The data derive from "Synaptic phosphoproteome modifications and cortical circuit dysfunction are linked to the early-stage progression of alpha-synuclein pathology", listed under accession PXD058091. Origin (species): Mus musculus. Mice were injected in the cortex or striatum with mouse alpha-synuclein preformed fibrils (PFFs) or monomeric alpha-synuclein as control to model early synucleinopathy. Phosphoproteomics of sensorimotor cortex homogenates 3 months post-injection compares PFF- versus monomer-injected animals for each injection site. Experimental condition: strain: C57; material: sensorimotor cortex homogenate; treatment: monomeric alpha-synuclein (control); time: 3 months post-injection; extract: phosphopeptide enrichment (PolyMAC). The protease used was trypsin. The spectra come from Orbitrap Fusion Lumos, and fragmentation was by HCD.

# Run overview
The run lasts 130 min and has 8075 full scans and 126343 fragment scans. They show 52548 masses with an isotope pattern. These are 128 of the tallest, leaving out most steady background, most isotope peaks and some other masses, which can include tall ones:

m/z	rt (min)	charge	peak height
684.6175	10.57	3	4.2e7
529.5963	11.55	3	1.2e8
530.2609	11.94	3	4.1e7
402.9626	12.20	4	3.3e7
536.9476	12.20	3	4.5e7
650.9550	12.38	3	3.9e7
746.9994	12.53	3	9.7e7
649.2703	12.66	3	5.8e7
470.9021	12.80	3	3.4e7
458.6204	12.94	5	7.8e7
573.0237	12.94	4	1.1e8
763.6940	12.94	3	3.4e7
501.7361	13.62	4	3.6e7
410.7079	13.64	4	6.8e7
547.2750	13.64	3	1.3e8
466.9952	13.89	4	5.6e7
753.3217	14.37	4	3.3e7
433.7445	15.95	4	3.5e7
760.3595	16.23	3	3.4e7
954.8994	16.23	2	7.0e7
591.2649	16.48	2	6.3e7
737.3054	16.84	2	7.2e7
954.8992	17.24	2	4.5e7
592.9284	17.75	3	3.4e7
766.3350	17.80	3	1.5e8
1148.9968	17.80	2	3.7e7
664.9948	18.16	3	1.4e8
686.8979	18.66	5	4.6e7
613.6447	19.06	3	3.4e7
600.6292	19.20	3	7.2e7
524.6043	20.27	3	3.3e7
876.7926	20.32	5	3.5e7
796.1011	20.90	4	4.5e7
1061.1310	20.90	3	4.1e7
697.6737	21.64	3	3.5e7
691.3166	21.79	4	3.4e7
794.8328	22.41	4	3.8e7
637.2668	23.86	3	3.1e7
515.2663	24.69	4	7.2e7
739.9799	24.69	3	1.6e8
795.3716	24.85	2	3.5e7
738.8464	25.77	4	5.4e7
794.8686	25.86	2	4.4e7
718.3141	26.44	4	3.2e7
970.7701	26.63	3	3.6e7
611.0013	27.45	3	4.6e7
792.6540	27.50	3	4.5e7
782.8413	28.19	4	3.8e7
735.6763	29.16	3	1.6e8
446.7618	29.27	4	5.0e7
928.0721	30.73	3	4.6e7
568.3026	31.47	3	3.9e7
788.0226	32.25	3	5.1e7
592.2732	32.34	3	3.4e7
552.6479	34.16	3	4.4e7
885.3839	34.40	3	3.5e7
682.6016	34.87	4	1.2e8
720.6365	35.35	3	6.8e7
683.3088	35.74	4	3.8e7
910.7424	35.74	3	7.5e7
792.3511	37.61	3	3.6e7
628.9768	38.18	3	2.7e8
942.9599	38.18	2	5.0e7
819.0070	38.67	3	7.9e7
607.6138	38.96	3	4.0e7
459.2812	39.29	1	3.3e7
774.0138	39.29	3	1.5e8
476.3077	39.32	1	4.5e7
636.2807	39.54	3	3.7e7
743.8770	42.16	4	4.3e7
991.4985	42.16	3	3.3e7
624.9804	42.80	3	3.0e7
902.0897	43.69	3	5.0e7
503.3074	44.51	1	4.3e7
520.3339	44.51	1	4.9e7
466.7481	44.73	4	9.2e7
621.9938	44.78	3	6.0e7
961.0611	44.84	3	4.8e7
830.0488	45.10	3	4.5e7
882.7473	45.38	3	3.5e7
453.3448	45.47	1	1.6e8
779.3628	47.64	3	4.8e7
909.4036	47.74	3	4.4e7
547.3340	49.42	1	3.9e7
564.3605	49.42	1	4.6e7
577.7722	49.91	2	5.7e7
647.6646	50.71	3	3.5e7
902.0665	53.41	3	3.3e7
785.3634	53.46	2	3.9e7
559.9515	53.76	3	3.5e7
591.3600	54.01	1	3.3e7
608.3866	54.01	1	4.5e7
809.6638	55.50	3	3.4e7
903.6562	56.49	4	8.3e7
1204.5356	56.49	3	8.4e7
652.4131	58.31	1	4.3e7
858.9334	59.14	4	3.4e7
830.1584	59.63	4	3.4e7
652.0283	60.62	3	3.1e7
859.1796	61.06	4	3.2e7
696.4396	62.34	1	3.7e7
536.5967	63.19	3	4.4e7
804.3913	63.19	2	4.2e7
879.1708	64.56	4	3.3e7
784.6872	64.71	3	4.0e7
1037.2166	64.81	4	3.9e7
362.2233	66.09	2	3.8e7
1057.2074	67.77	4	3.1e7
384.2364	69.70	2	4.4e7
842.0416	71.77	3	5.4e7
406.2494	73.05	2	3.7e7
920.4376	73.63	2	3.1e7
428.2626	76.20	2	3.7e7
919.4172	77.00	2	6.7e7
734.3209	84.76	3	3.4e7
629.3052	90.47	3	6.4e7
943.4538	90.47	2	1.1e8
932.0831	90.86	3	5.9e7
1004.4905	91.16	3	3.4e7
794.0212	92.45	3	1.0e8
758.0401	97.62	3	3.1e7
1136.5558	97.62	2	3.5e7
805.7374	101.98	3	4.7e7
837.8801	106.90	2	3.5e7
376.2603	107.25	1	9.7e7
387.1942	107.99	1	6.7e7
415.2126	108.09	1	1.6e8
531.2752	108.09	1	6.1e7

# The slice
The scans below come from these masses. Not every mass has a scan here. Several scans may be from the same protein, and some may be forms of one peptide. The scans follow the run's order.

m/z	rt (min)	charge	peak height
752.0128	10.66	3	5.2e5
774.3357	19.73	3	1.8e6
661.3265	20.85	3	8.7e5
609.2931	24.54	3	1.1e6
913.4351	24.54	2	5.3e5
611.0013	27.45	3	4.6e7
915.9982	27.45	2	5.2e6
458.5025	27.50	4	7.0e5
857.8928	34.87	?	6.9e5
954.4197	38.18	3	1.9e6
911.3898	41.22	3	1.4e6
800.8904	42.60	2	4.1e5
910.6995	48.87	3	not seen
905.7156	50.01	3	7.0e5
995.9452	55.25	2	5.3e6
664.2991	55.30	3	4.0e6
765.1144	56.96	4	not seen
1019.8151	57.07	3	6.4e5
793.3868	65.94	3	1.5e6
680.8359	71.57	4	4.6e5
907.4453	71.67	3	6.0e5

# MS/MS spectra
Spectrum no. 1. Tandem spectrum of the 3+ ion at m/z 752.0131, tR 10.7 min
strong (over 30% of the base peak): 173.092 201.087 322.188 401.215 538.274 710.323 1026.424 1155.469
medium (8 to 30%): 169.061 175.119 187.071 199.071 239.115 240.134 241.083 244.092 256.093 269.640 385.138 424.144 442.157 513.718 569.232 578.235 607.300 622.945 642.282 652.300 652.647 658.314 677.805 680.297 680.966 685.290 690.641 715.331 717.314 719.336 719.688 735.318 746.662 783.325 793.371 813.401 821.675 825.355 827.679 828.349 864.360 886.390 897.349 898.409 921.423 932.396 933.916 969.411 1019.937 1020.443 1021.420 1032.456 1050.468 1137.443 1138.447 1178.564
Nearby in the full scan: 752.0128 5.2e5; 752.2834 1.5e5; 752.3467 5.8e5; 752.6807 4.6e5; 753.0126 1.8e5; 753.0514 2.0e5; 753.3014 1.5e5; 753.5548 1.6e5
Top hit: ALHTC[+57.0215]S[+79.9663]PTKKEQGEASSSQK (65%); else ALHTC[+57.0215]SPT[+79.9663]KKEQGEASSSQK (15%); else ALHT[+79.9663]C[+57.0215]SPTKKEQGEASSSQK (5%)
Localization is not certain.
From: Potassium voltage-gated channel subfamily KQT member 5 (Kcnq5, Q9JK45)
Annotated peaks (first sequence):
* 173.09 = y3-NH3^2
* 322.19 = b3
* 607.30 = y6
* 690.64 = y18^3
* 793.37 = y8
* 921.42 = y9
* 1032.46 = y10-H2O
* 1050.47 = y10
* 1178.56 = y11

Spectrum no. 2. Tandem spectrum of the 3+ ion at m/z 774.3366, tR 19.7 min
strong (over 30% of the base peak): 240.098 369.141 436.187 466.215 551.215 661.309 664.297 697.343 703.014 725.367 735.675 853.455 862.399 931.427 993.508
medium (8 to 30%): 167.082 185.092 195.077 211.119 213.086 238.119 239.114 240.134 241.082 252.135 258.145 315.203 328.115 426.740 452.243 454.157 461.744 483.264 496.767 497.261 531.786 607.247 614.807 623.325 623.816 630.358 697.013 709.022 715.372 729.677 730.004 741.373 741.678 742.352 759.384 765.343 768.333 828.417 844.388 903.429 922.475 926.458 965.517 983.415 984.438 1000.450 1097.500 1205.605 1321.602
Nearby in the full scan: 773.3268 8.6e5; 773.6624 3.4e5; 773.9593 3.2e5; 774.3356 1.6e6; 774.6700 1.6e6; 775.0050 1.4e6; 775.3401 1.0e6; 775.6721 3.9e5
Top hit: QQEVTRKS[+79.9663]APSS[+79.9663]PTLDC[+57.0215]EK (55%); else QQEVTRKSAPS[+79.9663]S[+79.9663]PTLDC[+57.0215]EK (20%); else QQEVTRKS[+79.9663]APS[+79.9663]SPTLDC[+57.0215]EK (5%)
Localization is not certain.
From: Nuclear distribution protein nudE-like 1 (Ndel1, Q9ERR1)
Annotated peaks (first sequence):
* 167.08 = int. PS-H2O
* 185.09 = int. PS
* 239.11 = b2-H2O
* 240.10 = b2-NH3
* 258.15 = y2-H2O
* 369.14 = b3-NH3
* 426.74 = b7-H2O^2
* 436.19 = y3
* 466.22 = y8-H3PO4^2
* 551.22 = y4
* 607.25 = y10^2
* 664.30 = y5
* 725.37 = b6-NH3
* 741.68 = prec-H3PO4^3
* 765.34 = y6
* 768.33 = prec-H2O^3
* 844.39 = y7-H2O
* 853.46 = b7-NH3
* 862.40 = y7
* 931.43 = y8-H3PO4

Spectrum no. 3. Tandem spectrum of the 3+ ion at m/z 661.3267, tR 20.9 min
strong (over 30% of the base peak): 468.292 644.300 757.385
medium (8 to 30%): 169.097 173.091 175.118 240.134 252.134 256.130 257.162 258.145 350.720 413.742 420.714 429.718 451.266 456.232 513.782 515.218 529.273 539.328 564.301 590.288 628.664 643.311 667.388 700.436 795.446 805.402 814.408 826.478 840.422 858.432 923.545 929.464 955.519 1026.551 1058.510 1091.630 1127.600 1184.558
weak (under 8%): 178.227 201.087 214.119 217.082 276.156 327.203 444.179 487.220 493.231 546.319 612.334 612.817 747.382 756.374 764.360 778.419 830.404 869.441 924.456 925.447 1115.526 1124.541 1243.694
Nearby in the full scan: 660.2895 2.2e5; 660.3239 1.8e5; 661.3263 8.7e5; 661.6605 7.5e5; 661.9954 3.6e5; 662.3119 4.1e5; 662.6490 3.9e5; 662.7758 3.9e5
Top hit: RSPSTDITAEGS[+79.9663]PTKVQK (99%)
From: Potassium voltage-gated channel subfamily KQT member 5 (Kcnq5, Q9JK45)
Annotated peaks:
* 173.09 = int. TA
* 201.09 = int. AE
* 217.08 = int. TD
* 257.16 = y2-H2O
* 258.15 = y2-NH3
* 327.20 = int. PTK
* 350.72 = y6^2
* 413.74 = y8-H3PO4^2
* 420.71 = b8-H2O^2
* 429.72 = b8^2
* 456.23 = b9-H2O^2
* 513.78 = y10-H3PO4^2
* 529.27 = b5
* 564.30 = y11-H3PO4^2
* 628.66 = prec-H3PO4^3
* 644.30 = b6
* 700.44 = y6
* 757.39 = b7
* 826.48 = y8-H3PO4
* 840.42 = b8-H2O
* 858.43 = b8
* 869.44 = b17-H3PO4^2
* 924.46 = y8
* 929.46 = b9
* 955.52 = y9-H3PO4
* 1026.55 = y10-H3PO4
* 1058.51 = b10
* 1115.53 = b11
* 1124.54 = y10
* 1127.60 = y11-H3PO4
* 1184.56 = b12-H3PO4

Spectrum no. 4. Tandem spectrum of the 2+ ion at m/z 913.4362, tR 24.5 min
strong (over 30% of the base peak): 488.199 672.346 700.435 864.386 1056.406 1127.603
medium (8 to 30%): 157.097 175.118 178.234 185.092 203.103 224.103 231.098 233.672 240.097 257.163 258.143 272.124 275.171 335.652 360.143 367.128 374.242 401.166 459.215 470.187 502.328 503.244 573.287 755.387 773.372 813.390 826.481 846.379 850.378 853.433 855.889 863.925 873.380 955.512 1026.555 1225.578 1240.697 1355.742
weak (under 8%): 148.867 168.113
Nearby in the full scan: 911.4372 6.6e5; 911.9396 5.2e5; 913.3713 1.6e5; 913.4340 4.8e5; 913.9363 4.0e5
Against scan 3, this peptide measures about 156.10 Da lighter. The peaks in common include scan 3's y6. Shifted by that mass: that scan's b6 to 488.20 (b5 here), b9 to 773.37 (b8 here).
Top hit: SPSTDITAEGS[+79.9663]PTKVQK (99%)
From: Potassium voltage-gated channel subfamily KQT member 5 (Kcnq5, Q9JK45)
Annotated peaks:
* 157.10 = a2
* 185.09 = b2
* 258.14 = y2-NH3
* 272.12 = b3
* 275.17 = y2
* 374.24 = y3
* 401.17 = int. PSTD
* 470.19 = b5-H2O
* 488.20 = b5
* 502.33 = y4
* 700.44 = y6
* 773.37 = b8
* 826.48 = y8-H3PO4
* 955.51 = y9-H3PO4
* 1026.56 = y10-H3PO4
* 1127.60 = y11-H3PO4
* 1225.58 = y11
* 1240.70 = y12-H3PO4

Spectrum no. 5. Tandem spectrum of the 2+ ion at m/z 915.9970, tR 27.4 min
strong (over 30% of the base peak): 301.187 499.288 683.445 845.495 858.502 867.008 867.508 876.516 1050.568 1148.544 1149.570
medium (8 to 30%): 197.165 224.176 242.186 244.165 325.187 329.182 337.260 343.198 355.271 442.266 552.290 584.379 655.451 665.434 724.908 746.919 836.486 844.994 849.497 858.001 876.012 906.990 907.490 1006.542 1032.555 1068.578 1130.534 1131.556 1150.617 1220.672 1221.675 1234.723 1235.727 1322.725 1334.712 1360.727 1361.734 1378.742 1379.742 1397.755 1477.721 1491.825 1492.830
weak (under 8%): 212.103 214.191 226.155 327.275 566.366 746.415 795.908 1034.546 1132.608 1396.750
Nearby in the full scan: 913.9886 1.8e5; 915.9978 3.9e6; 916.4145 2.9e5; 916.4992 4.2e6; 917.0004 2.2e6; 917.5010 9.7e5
Top hit: KLIGTAVPQRTS[+79.9663]PTGPK (90%); else KLIGTAVPQRT[+79.9663]SPTGPK (10%)
Localization is not certain.
From: Microtubule-associated protein RP/EB family member 3 (Mapre3, Q6PER3)
Annotated peaks (first sequence):
* 214.19 = a2
* 224.18 = b2-H2O
* 226.16 = y2-H2O
* 242.19 = b2
* 244.17 = y2
* 301.19 = y3
* 325.19 = int. VPQ
* 327.28 = a3
* 329.18 = int. GTAV
* 337.26 = b3-H2O
* 343.20 = int. IGTA
* 355.27 = b3
* 499.29 = y5
* 566.37 = b6-H2O
* 584.38 = b6
* 655.45 = a7
* 665.43 = b7-H2O
* 683.45 = b7
* 746.42 = y15-H3PO4^2
* 746.92 = y15-H3PO4^2 13C
* 867.01 = prec-H3PO4^2
* 906.99 = prec-H2O^2
* 907.49 = prec-NH3^2
* 1050.57 = y10-H3PO4
* 1130.53 = y10-H2O
* 1148.54 = y10
* 1220.67 = y12-H3PO4
* 1221.68 = y12-H3PO4 13C
* 1234.72 = b12-H3PO4
* 1235.73 = b12-H3PO4 13C
* 1378.74 = y14-H3PO4
* 1379.74 = y14-H3PO4 13C
* 1491.83 = y15-H3PO4
* 1492.83 = y15-H3PO4 13C

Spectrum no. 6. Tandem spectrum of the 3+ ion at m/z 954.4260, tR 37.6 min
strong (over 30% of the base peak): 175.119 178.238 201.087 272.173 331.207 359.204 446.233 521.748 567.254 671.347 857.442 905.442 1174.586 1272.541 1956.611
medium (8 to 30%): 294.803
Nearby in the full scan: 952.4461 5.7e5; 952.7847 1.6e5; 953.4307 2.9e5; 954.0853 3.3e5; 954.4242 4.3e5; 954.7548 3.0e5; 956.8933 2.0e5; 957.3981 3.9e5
Top hit: KQAEDTISNASSQLS[+79.9663]SPPTS[+79.9663]PQSSPR with an M+1 precursor (20%); else KQAEDTISNASSQLSS[+79.9663]PPTS[+79.9663]PQSSPR with an M+1 precursor (15%)
Localization is not certain.
From: Rap guanine nucleotide exchange factor 2 (Rapgef2, Q8CHG7), if the peptide is right
Annotated peaks (first sequence):
* 175.12 = y1
* 201.09 = int. AE
* 272.17 = y2
* 359.20 = y3
* 446.23 = y4
* 567.25 = y10^2
* 671.35 = y6

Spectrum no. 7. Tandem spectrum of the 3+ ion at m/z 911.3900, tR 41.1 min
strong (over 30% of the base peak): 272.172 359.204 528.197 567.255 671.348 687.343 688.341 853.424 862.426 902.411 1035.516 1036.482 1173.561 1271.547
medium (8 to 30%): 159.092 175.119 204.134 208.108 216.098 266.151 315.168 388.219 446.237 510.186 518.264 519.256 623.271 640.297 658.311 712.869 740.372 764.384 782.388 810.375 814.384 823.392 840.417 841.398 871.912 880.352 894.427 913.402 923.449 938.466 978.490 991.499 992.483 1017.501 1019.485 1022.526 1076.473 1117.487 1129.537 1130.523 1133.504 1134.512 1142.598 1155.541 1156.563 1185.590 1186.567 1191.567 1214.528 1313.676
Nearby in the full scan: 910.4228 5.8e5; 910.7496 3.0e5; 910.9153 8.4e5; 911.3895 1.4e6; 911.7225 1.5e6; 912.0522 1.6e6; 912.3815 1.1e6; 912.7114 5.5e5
Top hit: QAEDTISNASSQLSS[+79.9663]PPTS[+79.9663]PQSSPR (50%); else QAEDTISNASSQLS[+79.9663]SPPTS[+79.9663]PQSSPR (25%); else QAEDTISNAS[+79.9663]SQLSSPPTS[+79.9663]PQSSPR (5%)
Localization is not certain.
From: Rap guanine nucleotide exchange factor 2 (Rapgef2, Q8CHG7), if the peptide is right
Annotated peaks (first sequence):
* 175.12 = y1
* 272.17 = y2
* 315.17 = int. ISN
* 359.20 = y3
* 446.24 = y4
* 518.26 = y10-H3PO4^2
* 528.20 = b5-NH3
* 567.26 = y10^2
* 640.30 = b6-H2O
* 658.31 = b6
* 671.35 = y6
* 740.37 = y7-H3PO4
* 938.47 = y9-H3PO4
* 1035.52 = y10-H3PO4
* 1133.50 = y10
* 1134.51 = y10 13C
* 1214.53 = b12-H2O

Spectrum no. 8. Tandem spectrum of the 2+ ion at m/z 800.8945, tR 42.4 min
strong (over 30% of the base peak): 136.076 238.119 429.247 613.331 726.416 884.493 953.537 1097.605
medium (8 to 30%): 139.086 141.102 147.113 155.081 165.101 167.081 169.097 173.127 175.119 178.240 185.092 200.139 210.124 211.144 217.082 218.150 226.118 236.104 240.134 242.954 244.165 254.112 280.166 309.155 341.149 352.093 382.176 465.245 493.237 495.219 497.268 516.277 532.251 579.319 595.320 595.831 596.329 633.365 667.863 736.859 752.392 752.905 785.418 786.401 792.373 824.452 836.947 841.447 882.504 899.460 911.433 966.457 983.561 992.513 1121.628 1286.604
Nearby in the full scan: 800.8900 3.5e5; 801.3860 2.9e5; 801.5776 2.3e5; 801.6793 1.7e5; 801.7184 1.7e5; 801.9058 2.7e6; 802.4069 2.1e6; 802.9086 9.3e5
Top hit: GAPSS[+79.9663]PAAGVLPSPQGK (95%)
From: Nucleoporin NUP188 (Nup188, Q6ZQH8)
Annotated peaks:
* 147.11 = y1
* 226.12 = b3
* 240.13 = int. PAA
* 352.09 = int. PSS[+79.9663]
* 382.18 = b5-H3PO4
* 429.25 = y4
* 516.28 = y5
* 595.32 = y6-H2O
* 595.83 = y13-H3PO4^2
* 596.33 = y13-H3PO4^2 13C
* 613.33 = y6
* 726.42 = y7
* 736.86 = y15^2
* 792.37 = prec-NH3^2
* 882.50 = y9
* 953.54 = y10
* 1121.63 = y12

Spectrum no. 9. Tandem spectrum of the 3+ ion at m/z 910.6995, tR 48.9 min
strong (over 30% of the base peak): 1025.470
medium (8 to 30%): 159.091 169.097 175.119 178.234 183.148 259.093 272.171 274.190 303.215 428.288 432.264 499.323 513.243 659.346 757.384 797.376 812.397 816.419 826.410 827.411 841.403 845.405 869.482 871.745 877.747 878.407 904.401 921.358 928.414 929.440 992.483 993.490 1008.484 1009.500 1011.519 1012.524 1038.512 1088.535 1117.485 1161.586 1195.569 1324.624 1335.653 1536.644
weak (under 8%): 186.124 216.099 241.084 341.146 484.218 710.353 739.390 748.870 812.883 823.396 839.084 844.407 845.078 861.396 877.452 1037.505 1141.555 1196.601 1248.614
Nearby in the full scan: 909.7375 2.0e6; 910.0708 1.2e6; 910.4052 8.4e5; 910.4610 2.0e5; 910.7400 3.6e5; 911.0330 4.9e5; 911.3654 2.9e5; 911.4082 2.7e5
Top hit: QASAS[+79.9663]YDSEEEEEGLPMSYDEKR (40%); else QASASYDS[+79.9663]EEEEEGLPMSYDEKR (35%); else QAS[+79.9663]ASYDSEEEEEGLPMSYDEKR (5%); else QASASY[+79.9663]DSEEEEEGLPMSYDEKR (5%)
Localization is not certain.
From: Bromodomain-containing protein 3 (Brd3, Q8K2F0)
Annotated peaks (first sequence):
* 175.12 = y1
* 303.22 = y2
* 341.15 = b4-NH3
* 432.26 = y3
* 513.24 = y8^2
* 710.35 = y5
* 797.38 = y6
* 921.36 = b9-H3PO4
* 928.41 = y7
* 1025.47 = y8
* 1195.57 = y10
* 1324.62 = y11

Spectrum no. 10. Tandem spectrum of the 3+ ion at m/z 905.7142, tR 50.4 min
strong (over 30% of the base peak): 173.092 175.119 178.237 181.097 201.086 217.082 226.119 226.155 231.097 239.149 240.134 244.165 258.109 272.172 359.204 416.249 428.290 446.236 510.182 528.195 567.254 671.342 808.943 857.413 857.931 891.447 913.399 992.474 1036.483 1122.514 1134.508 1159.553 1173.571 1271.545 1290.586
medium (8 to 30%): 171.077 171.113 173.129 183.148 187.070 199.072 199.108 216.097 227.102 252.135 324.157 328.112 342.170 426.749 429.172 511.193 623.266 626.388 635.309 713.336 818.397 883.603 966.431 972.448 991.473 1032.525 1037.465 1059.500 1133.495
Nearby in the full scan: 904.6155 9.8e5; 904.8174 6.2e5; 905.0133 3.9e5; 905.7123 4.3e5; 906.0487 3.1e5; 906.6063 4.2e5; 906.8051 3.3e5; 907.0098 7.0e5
Top hit: [-17.0265]-QAEDTISNASSQLSS[+79.9663]PPTS[+79.9663]PQSSPR (40%); else [-17.0265]-QAEDTISNASSQLS[+79.9663]SPPTS[+79.9663]PQSSPR (25%); else [-17.0265]-QAEDTISNASSQLSS[+79.9663]PPT[+79.9663]SPQSSPR (5%); else [-17.0265]-QAEDTISNASS[+79.9663]QLSSPPTS[+79.9663]PQSSPR (5%)
Localization is not certain.
From: Rap guanine nucleotide exchange factor 2 (Rapgef2, Q8CHG7), if the peptide is right
Annotated peaks (first sequence):
* 175.12 = y1
* 272.17 = y2
* 359.20 = y3
* 446.24 = y4
* 510.18 = b5-H2O
* 528.20 = b5
* 567.25 = y10^2
* 623.27 = b6-H2O
* 671.34 = y6
* 913.40 = b9
* 1133.50 = y10
* 1134.51 = y10 13C

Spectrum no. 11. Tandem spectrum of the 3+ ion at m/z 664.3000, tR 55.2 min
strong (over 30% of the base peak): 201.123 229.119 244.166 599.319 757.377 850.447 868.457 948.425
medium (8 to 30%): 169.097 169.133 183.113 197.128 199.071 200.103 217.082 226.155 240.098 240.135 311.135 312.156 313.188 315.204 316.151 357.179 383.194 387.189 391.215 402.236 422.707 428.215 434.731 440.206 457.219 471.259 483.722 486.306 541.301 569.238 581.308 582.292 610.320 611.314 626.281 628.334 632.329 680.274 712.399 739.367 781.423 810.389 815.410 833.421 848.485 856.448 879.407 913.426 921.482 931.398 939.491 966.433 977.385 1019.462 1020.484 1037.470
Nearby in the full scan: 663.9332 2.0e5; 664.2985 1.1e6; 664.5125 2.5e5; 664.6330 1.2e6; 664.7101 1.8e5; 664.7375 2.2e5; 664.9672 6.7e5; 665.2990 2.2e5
Top hit: VEQALSEVASS[+79.9663]LQS[+79.9663]SAPK (90%); else VEQALSEVASS[+79.9663]LQSS[+79.9663]APK (5%)
Localization is not certain.
From: Tetratricopeptide repeat protein 7B (Ttc7b, E9Q6P5)
Annotated peaks (first sequence):
* 169.10 = int. AP
* 199.07 = int. SE-H2O
* 200.10 = int. QA
* 201.12 = a2
* 217.08 = int. SE
* 226.16 = y2-H2O
* 229.12 = b2
* 244.17 = y2
* 313.19 = int. QAL
* 315.20 = y3
* 316.15 = int. SEV
* 357.18 = b3
* 387.19 = int. SEVA
* 402.24 = y4
* 428.22 = b4
* 440.21 = y8-H3PO4^2
* 471.26 = y5-H3PO4
* 483.72 = y9-H3PO4^2
* 541.30 = b5
* 569.24 = y5
* 599.32 = y6-H3PO4
* 610.32 = b6-H2O
* 611.31 = b6-NH3
* 628.33 = b6
* 680.27 = y6-NH3
* 712.40 = y7-H3PO4
* 739.37 = b7-H2O
* 757.38 = b7
* 810.39 = y7
* 856.45 = b8
* 879.41 = y8-H3PO4
* 966.43 = y9-H3PO4
* 977.39 = y8
* 1037.47 = y10-H3PO4

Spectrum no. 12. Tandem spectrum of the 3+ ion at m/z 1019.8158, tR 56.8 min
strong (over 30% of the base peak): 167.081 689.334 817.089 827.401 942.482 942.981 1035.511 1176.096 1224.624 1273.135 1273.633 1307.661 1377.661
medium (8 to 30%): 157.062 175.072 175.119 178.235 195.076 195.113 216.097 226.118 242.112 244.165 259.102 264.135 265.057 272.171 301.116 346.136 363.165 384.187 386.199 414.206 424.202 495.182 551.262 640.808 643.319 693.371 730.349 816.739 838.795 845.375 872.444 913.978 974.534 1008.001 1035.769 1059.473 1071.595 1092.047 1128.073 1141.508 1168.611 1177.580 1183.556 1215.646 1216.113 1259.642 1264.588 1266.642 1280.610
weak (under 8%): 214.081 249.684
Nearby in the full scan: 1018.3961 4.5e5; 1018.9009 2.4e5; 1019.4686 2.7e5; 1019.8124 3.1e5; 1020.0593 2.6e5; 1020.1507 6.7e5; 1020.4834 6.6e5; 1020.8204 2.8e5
Top hit: SSGNPS[+79.9663]PPALGEGPRPVPPPC[+57.0215]VPSGGGAPER (99%)
From: Tetratricopeptide repeat protein 9A (Ttc9, Q3V038)
Annotated peaks:
* 157.06 = b2-H2O
* 175.07 = b2
* 175.12 = y1
* 195.11 = int. PP
* 214.08 = b3-H2O
* 226.12 = int. GAP
* 242.11 = int. PSG
* 259.10 = int. SGN
* 265.06 = int. PS[+79.9663]
* 346.14 = b4
* 384.19 = y3-NH3
* 414.21 = y9^2
* 551.26 = int. PPPC[+57.0215]V
* 640.81 = y13^2
* 643.32 = y7
* 689.33 = y14^2
* 730.35 = y8
* 827.40 = y9
* 913.98 = y18^2
* 942.48 = y19^2
* 942.98 = y19^2 13C
* 1035.51 = y21^2
* 1092.05 = y22^2
* 1176.10 = y24^2
* 1183.56 = y12
* 1224.62 = y25^2
* 1280.61 = y13
* 1307.66 = y27-H3PO4^2
* 1377.66 = y14

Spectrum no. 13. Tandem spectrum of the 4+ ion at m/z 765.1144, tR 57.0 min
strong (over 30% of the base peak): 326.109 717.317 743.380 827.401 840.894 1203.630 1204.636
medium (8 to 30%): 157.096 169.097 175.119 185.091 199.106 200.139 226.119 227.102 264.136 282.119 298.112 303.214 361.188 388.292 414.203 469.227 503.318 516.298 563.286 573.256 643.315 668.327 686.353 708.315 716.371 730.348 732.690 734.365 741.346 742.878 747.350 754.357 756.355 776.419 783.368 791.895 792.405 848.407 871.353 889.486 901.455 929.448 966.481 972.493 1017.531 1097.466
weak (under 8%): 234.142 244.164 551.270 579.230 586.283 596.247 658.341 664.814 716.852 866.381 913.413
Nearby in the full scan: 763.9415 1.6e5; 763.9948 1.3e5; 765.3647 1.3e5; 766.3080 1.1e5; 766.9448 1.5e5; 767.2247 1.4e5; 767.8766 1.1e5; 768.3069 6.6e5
Top hit: SSGNPS[+79.9663]PPALGEGPRPVPPPC[+57.0215]VPSGGGAPER (35%); else S[+79.9663]SGNPSPPALGEGPRPVPPPC[+57.0215]VPSGGGAPER (10%); else SS[+79.9663]GNPSPPALGEGPRPVPPPC[+57.0215]VPSGGGAPER (10%)
Localization is not certain.
From: Tetratricopeptide repeat protein 9A (Ttc9, Q3V038), if the peptide is right
Annotated peaks (first sequence):
* 175.12 = y1
* 226.12 = int. GAP
* 414.20 = y9^2
* 643.32 = y7
* 730.35 = y8
* 791.90 = b17-H3PO4^2
* 827.40 = y9
* 840.89 = b17^2

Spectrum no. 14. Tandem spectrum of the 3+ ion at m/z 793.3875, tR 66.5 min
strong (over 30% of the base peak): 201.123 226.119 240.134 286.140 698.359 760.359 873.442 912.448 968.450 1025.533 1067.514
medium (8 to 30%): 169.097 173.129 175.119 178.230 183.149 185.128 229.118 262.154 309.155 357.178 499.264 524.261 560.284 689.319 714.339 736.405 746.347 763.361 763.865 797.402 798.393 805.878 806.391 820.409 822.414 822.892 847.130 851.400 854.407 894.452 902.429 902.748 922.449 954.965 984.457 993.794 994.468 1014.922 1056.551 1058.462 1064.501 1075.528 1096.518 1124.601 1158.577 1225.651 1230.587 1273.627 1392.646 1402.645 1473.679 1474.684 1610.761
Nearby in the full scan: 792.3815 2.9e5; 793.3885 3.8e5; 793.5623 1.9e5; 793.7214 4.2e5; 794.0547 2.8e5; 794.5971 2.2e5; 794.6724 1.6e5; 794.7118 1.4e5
Top hit: SLGS[+79.9663]LSQGSANATVLDVAQTGGHK (30%); else SLGSLS[+79.9663]QGSANATVLDVAQTGGHK (30%); else S[+79.9663]LGSLSQGSANATVLDVAQTGGHK (20%); else SLGSLSQGS[+79.9663]ANATVLDVAQTGGHK (5%)
Localization is not certain.
From: Rap guanine nucleotide exchange factor 2 (Rapgef2, Q8CHG7)
Annotated peaks (first sequence):
* 173.13 = a2
* 201.12 = b2
* 240.13 = b3-H2O
* 286.14 = int. DVA
* 499.26 = y5
* 698.36 = y7
* 894.45 = y9-H2O
* 912.45 = y9
* 984.46 = b11-H3PO4
* 1025.53 = y10
* 1067.51 = b23-H3PO4^2
* 1124.60 = y11
* 1225.65 = y12

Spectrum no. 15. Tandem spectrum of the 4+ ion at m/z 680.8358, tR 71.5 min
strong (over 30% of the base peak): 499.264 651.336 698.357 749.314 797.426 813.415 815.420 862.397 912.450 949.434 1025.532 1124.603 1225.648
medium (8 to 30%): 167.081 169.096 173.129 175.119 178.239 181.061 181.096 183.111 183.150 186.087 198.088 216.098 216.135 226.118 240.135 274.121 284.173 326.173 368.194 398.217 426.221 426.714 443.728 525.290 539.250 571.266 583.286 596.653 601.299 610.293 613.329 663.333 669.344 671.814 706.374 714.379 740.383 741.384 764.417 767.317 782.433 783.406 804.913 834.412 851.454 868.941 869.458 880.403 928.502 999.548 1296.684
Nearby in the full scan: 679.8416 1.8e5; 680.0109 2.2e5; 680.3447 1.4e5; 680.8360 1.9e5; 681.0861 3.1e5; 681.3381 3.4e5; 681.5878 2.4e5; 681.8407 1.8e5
Top hit: WRS[+79.9663]LGSLSQGSANATVLDVAQTGGHK (95%)
From: Rap guanine nucleotide exchange factor 2 (Rapgef2, Q8CHG7)
Annotated peaks:
* 186.09 = int. QG
* 198.09 = int. SQ-H2O
* 216.10 = int. SQ
* 284.17 = y2
* 398.22 = y4
* 499.26 = y5
* 525.29 = b4-H3PO4
* 539.25 = b9-H2O^2
* 610.29 = y6-NH3
* 613.33 = y12^2
* 669.34 = b6-H3PO4
* 698.36 = y7
* 741.38 = y15^2
* 749.31 = b6-H2O
* 767.32 = b6
* 782.43 = b7-H3PO4
* 797.43 = y8
* 804.91 = y17-NH3^2
* 813.42 = y17^2
* 862.40 = b7-H2O
* 868.94 = y18-NH3^2
* 869.46 = b8-H3PO4
* 880.40 = b7
* 912.45 = y9
* 949.43 = b8-H2O
* 1025.53 = y10
* 1124.60 = y11
* 1225.65 = y12
* 1296.68 = y13

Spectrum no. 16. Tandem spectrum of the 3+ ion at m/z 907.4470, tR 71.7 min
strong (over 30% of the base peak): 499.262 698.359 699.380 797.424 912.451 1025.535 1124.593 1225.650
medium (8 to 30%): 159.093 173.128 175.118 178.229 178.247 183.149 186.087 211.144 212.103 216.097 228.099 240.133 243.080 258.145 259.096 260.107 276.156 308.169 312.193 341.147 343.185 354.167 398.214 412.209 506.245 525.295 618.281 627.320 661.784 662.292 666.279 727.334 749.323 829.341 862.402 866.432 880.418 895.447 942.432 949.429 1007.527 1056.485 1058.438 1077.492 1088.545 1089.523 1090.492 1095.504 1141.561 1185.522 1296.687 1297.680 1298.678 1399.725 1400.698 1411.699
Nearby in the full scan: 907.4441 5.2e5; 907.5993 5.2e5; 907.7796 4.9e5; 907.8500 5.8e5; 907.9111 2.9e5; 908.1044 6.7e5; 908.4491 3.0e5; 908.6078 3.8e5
The same neutral mass as scan 15, at another charge and at about the same time. Shared peaks include that scan's y5, y7, y8, y9, y10, y11, y12 and y13.
Top hit: WRS[+79.9663]LGSLSQGSANATVLDVAQTGGHK (90%); else WRSLGS[+79.9663]LSQGSANATVLDVAQTGGHK (5%)
Localization is not certain.
From: Rap guanine nucleotide exchange factor 2 (Rapgef2, Q8CHG7)
Annotated peaks (first sequence):
* 159.09 = immonium W
* 186.09 = int. QG
* 216.10 = int. SQ
* 240.13 = int. LGS-H2O
* 258.15 = int. LGS
* 343.19 = b2
* 398.21 = y4
* 412.21 = b3-H3PO4
* 499.26 = y5
* 525.30 = b4-H3PO4
* 627.32 = y6
* 698.36 = y7
* 797.42 = y8
* 862.40 = b7-H2O
* 912.45 = y9
* 949.43 = b8-H2O
* 1007.53 = y10-H2O
* 1025.54 = y10
* 1077.49 = b9-H2O
* 1095.50 = b9
* 1124.59 = y11
* 1225.65 = y12
* 1296.69 = y13
* 1297.68 = y13 13C

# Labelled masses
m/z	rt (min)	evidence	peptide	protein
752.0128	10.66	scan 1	ALHTC[+57.0215]S[+79.9663]PTKKEQGEASSSQK (site uncertain)	Kcnq5
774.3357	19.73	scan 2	QQEVTRKS[+79.9663]APSS[+79.9663]PTLDC[+57.0215]EK (site uncertain)	Ndel1
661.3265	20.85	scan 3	RSPSTDITAEGS[+79.9663]PTKVQK	Kcnq5
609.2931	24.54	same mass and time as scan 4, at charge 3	SPSTDITAEGS[+79.9663]PTKVQK	Kcnq5
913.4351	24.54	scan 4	SPSTDITAEGS[+79.9663]PTKVQK	Kcnq5
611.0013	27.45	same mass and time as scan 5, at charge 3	KLIGTAVPQRTS[+79.9663]PTGPK (site uncertain)	Mapre3
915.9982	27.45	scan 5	KLIGTAVPQRTS[+79.9663]PTGPK (site uncertain)	Mapre3
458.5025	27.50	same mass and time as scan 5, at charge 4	KLIGTAVPQRTS[+79.9663]PTGPK (site uncertain)	Mapre3
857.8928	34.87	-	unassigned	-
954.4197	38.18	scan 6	KQAEDTISNASSQLS[+79.9663]SPPTS[+79.9663]PQSSPR with an M+1 precursor (only a guess)	Rapgef2, if the peptide is right
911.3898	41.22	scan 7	QAEDTISNASSQLSS[+79.9663]PPTS[+79.9663]PQSSPR (only a guess)	Rapgef2, if the peptide is right
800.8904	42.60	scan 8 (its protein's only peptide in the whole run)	GAPSS[+79.9663]PAAGVLPSPQGK	Nup188 (rests on one peptide)
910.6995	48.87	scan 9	QASAS[+79.9663]YDSEEEEEGLPMSYDEKR (site uncertain)	Brd3
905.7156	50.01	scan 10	[-17.0265]-QAEDTISNASSQLSS[+79.9663]PPTS[+79.9663]PQSSPR (only a guess)	Rapgef2, if the peptide is right
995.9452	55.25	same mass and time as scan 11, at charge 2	VEQALSEVASS[+79.9663]LQS[+79.9663]SAPK (site uncertain)	Ttc7b
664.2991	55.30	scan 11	VEQALSEVASS[+79.9663]LQS[+79.9663]SAPK (site uncertain)	Ttc7b
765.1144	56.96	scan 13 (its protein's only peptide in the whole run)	SSGNPS[+79.9663]PPALGEGPRPVPPPC[+57.0215]VPSGGGAPER (only a guess)	Ttc9, if the peptide is right (rests on one peptide)
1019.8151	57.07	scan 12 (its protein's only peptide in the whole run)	SSGNPS[+79.9663]PPALGEGPRPVPPPC[+57.0215]VPSGGGAPER	Ttc9 (rests on one peptide)
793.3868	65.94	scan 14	SLGS[+79.9663]LSQGSANATVLDVAQTGGHK (site uncertain)	Rapgef2
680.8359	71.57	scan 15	WRS[+79.9663]LGSLSQGSANATVLDVAQTGGHK	Rapgef2
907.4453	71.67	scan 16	WRS[+79.9663]LGSLSQGSANATVLDVAQTGGHK (site uncertain)	Rapgef2

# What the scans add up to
- Scans 1, 3 and 4: 3 peptides of Potassium voltage-gated channel subfamily KQT member 5 (Kcnq5, Q9JK45). These scans cover residues 400-419 and 447-464 of its 933 residues.
- Scans 14, 15 and 16: 2 peptides of Rap guanine nucleotide exchange factor 2 (Rapgef2, Q8CHG7). These scans cover residues 928-953 of its 1496 residues. Scans 6, 7 and 10 may belong here too.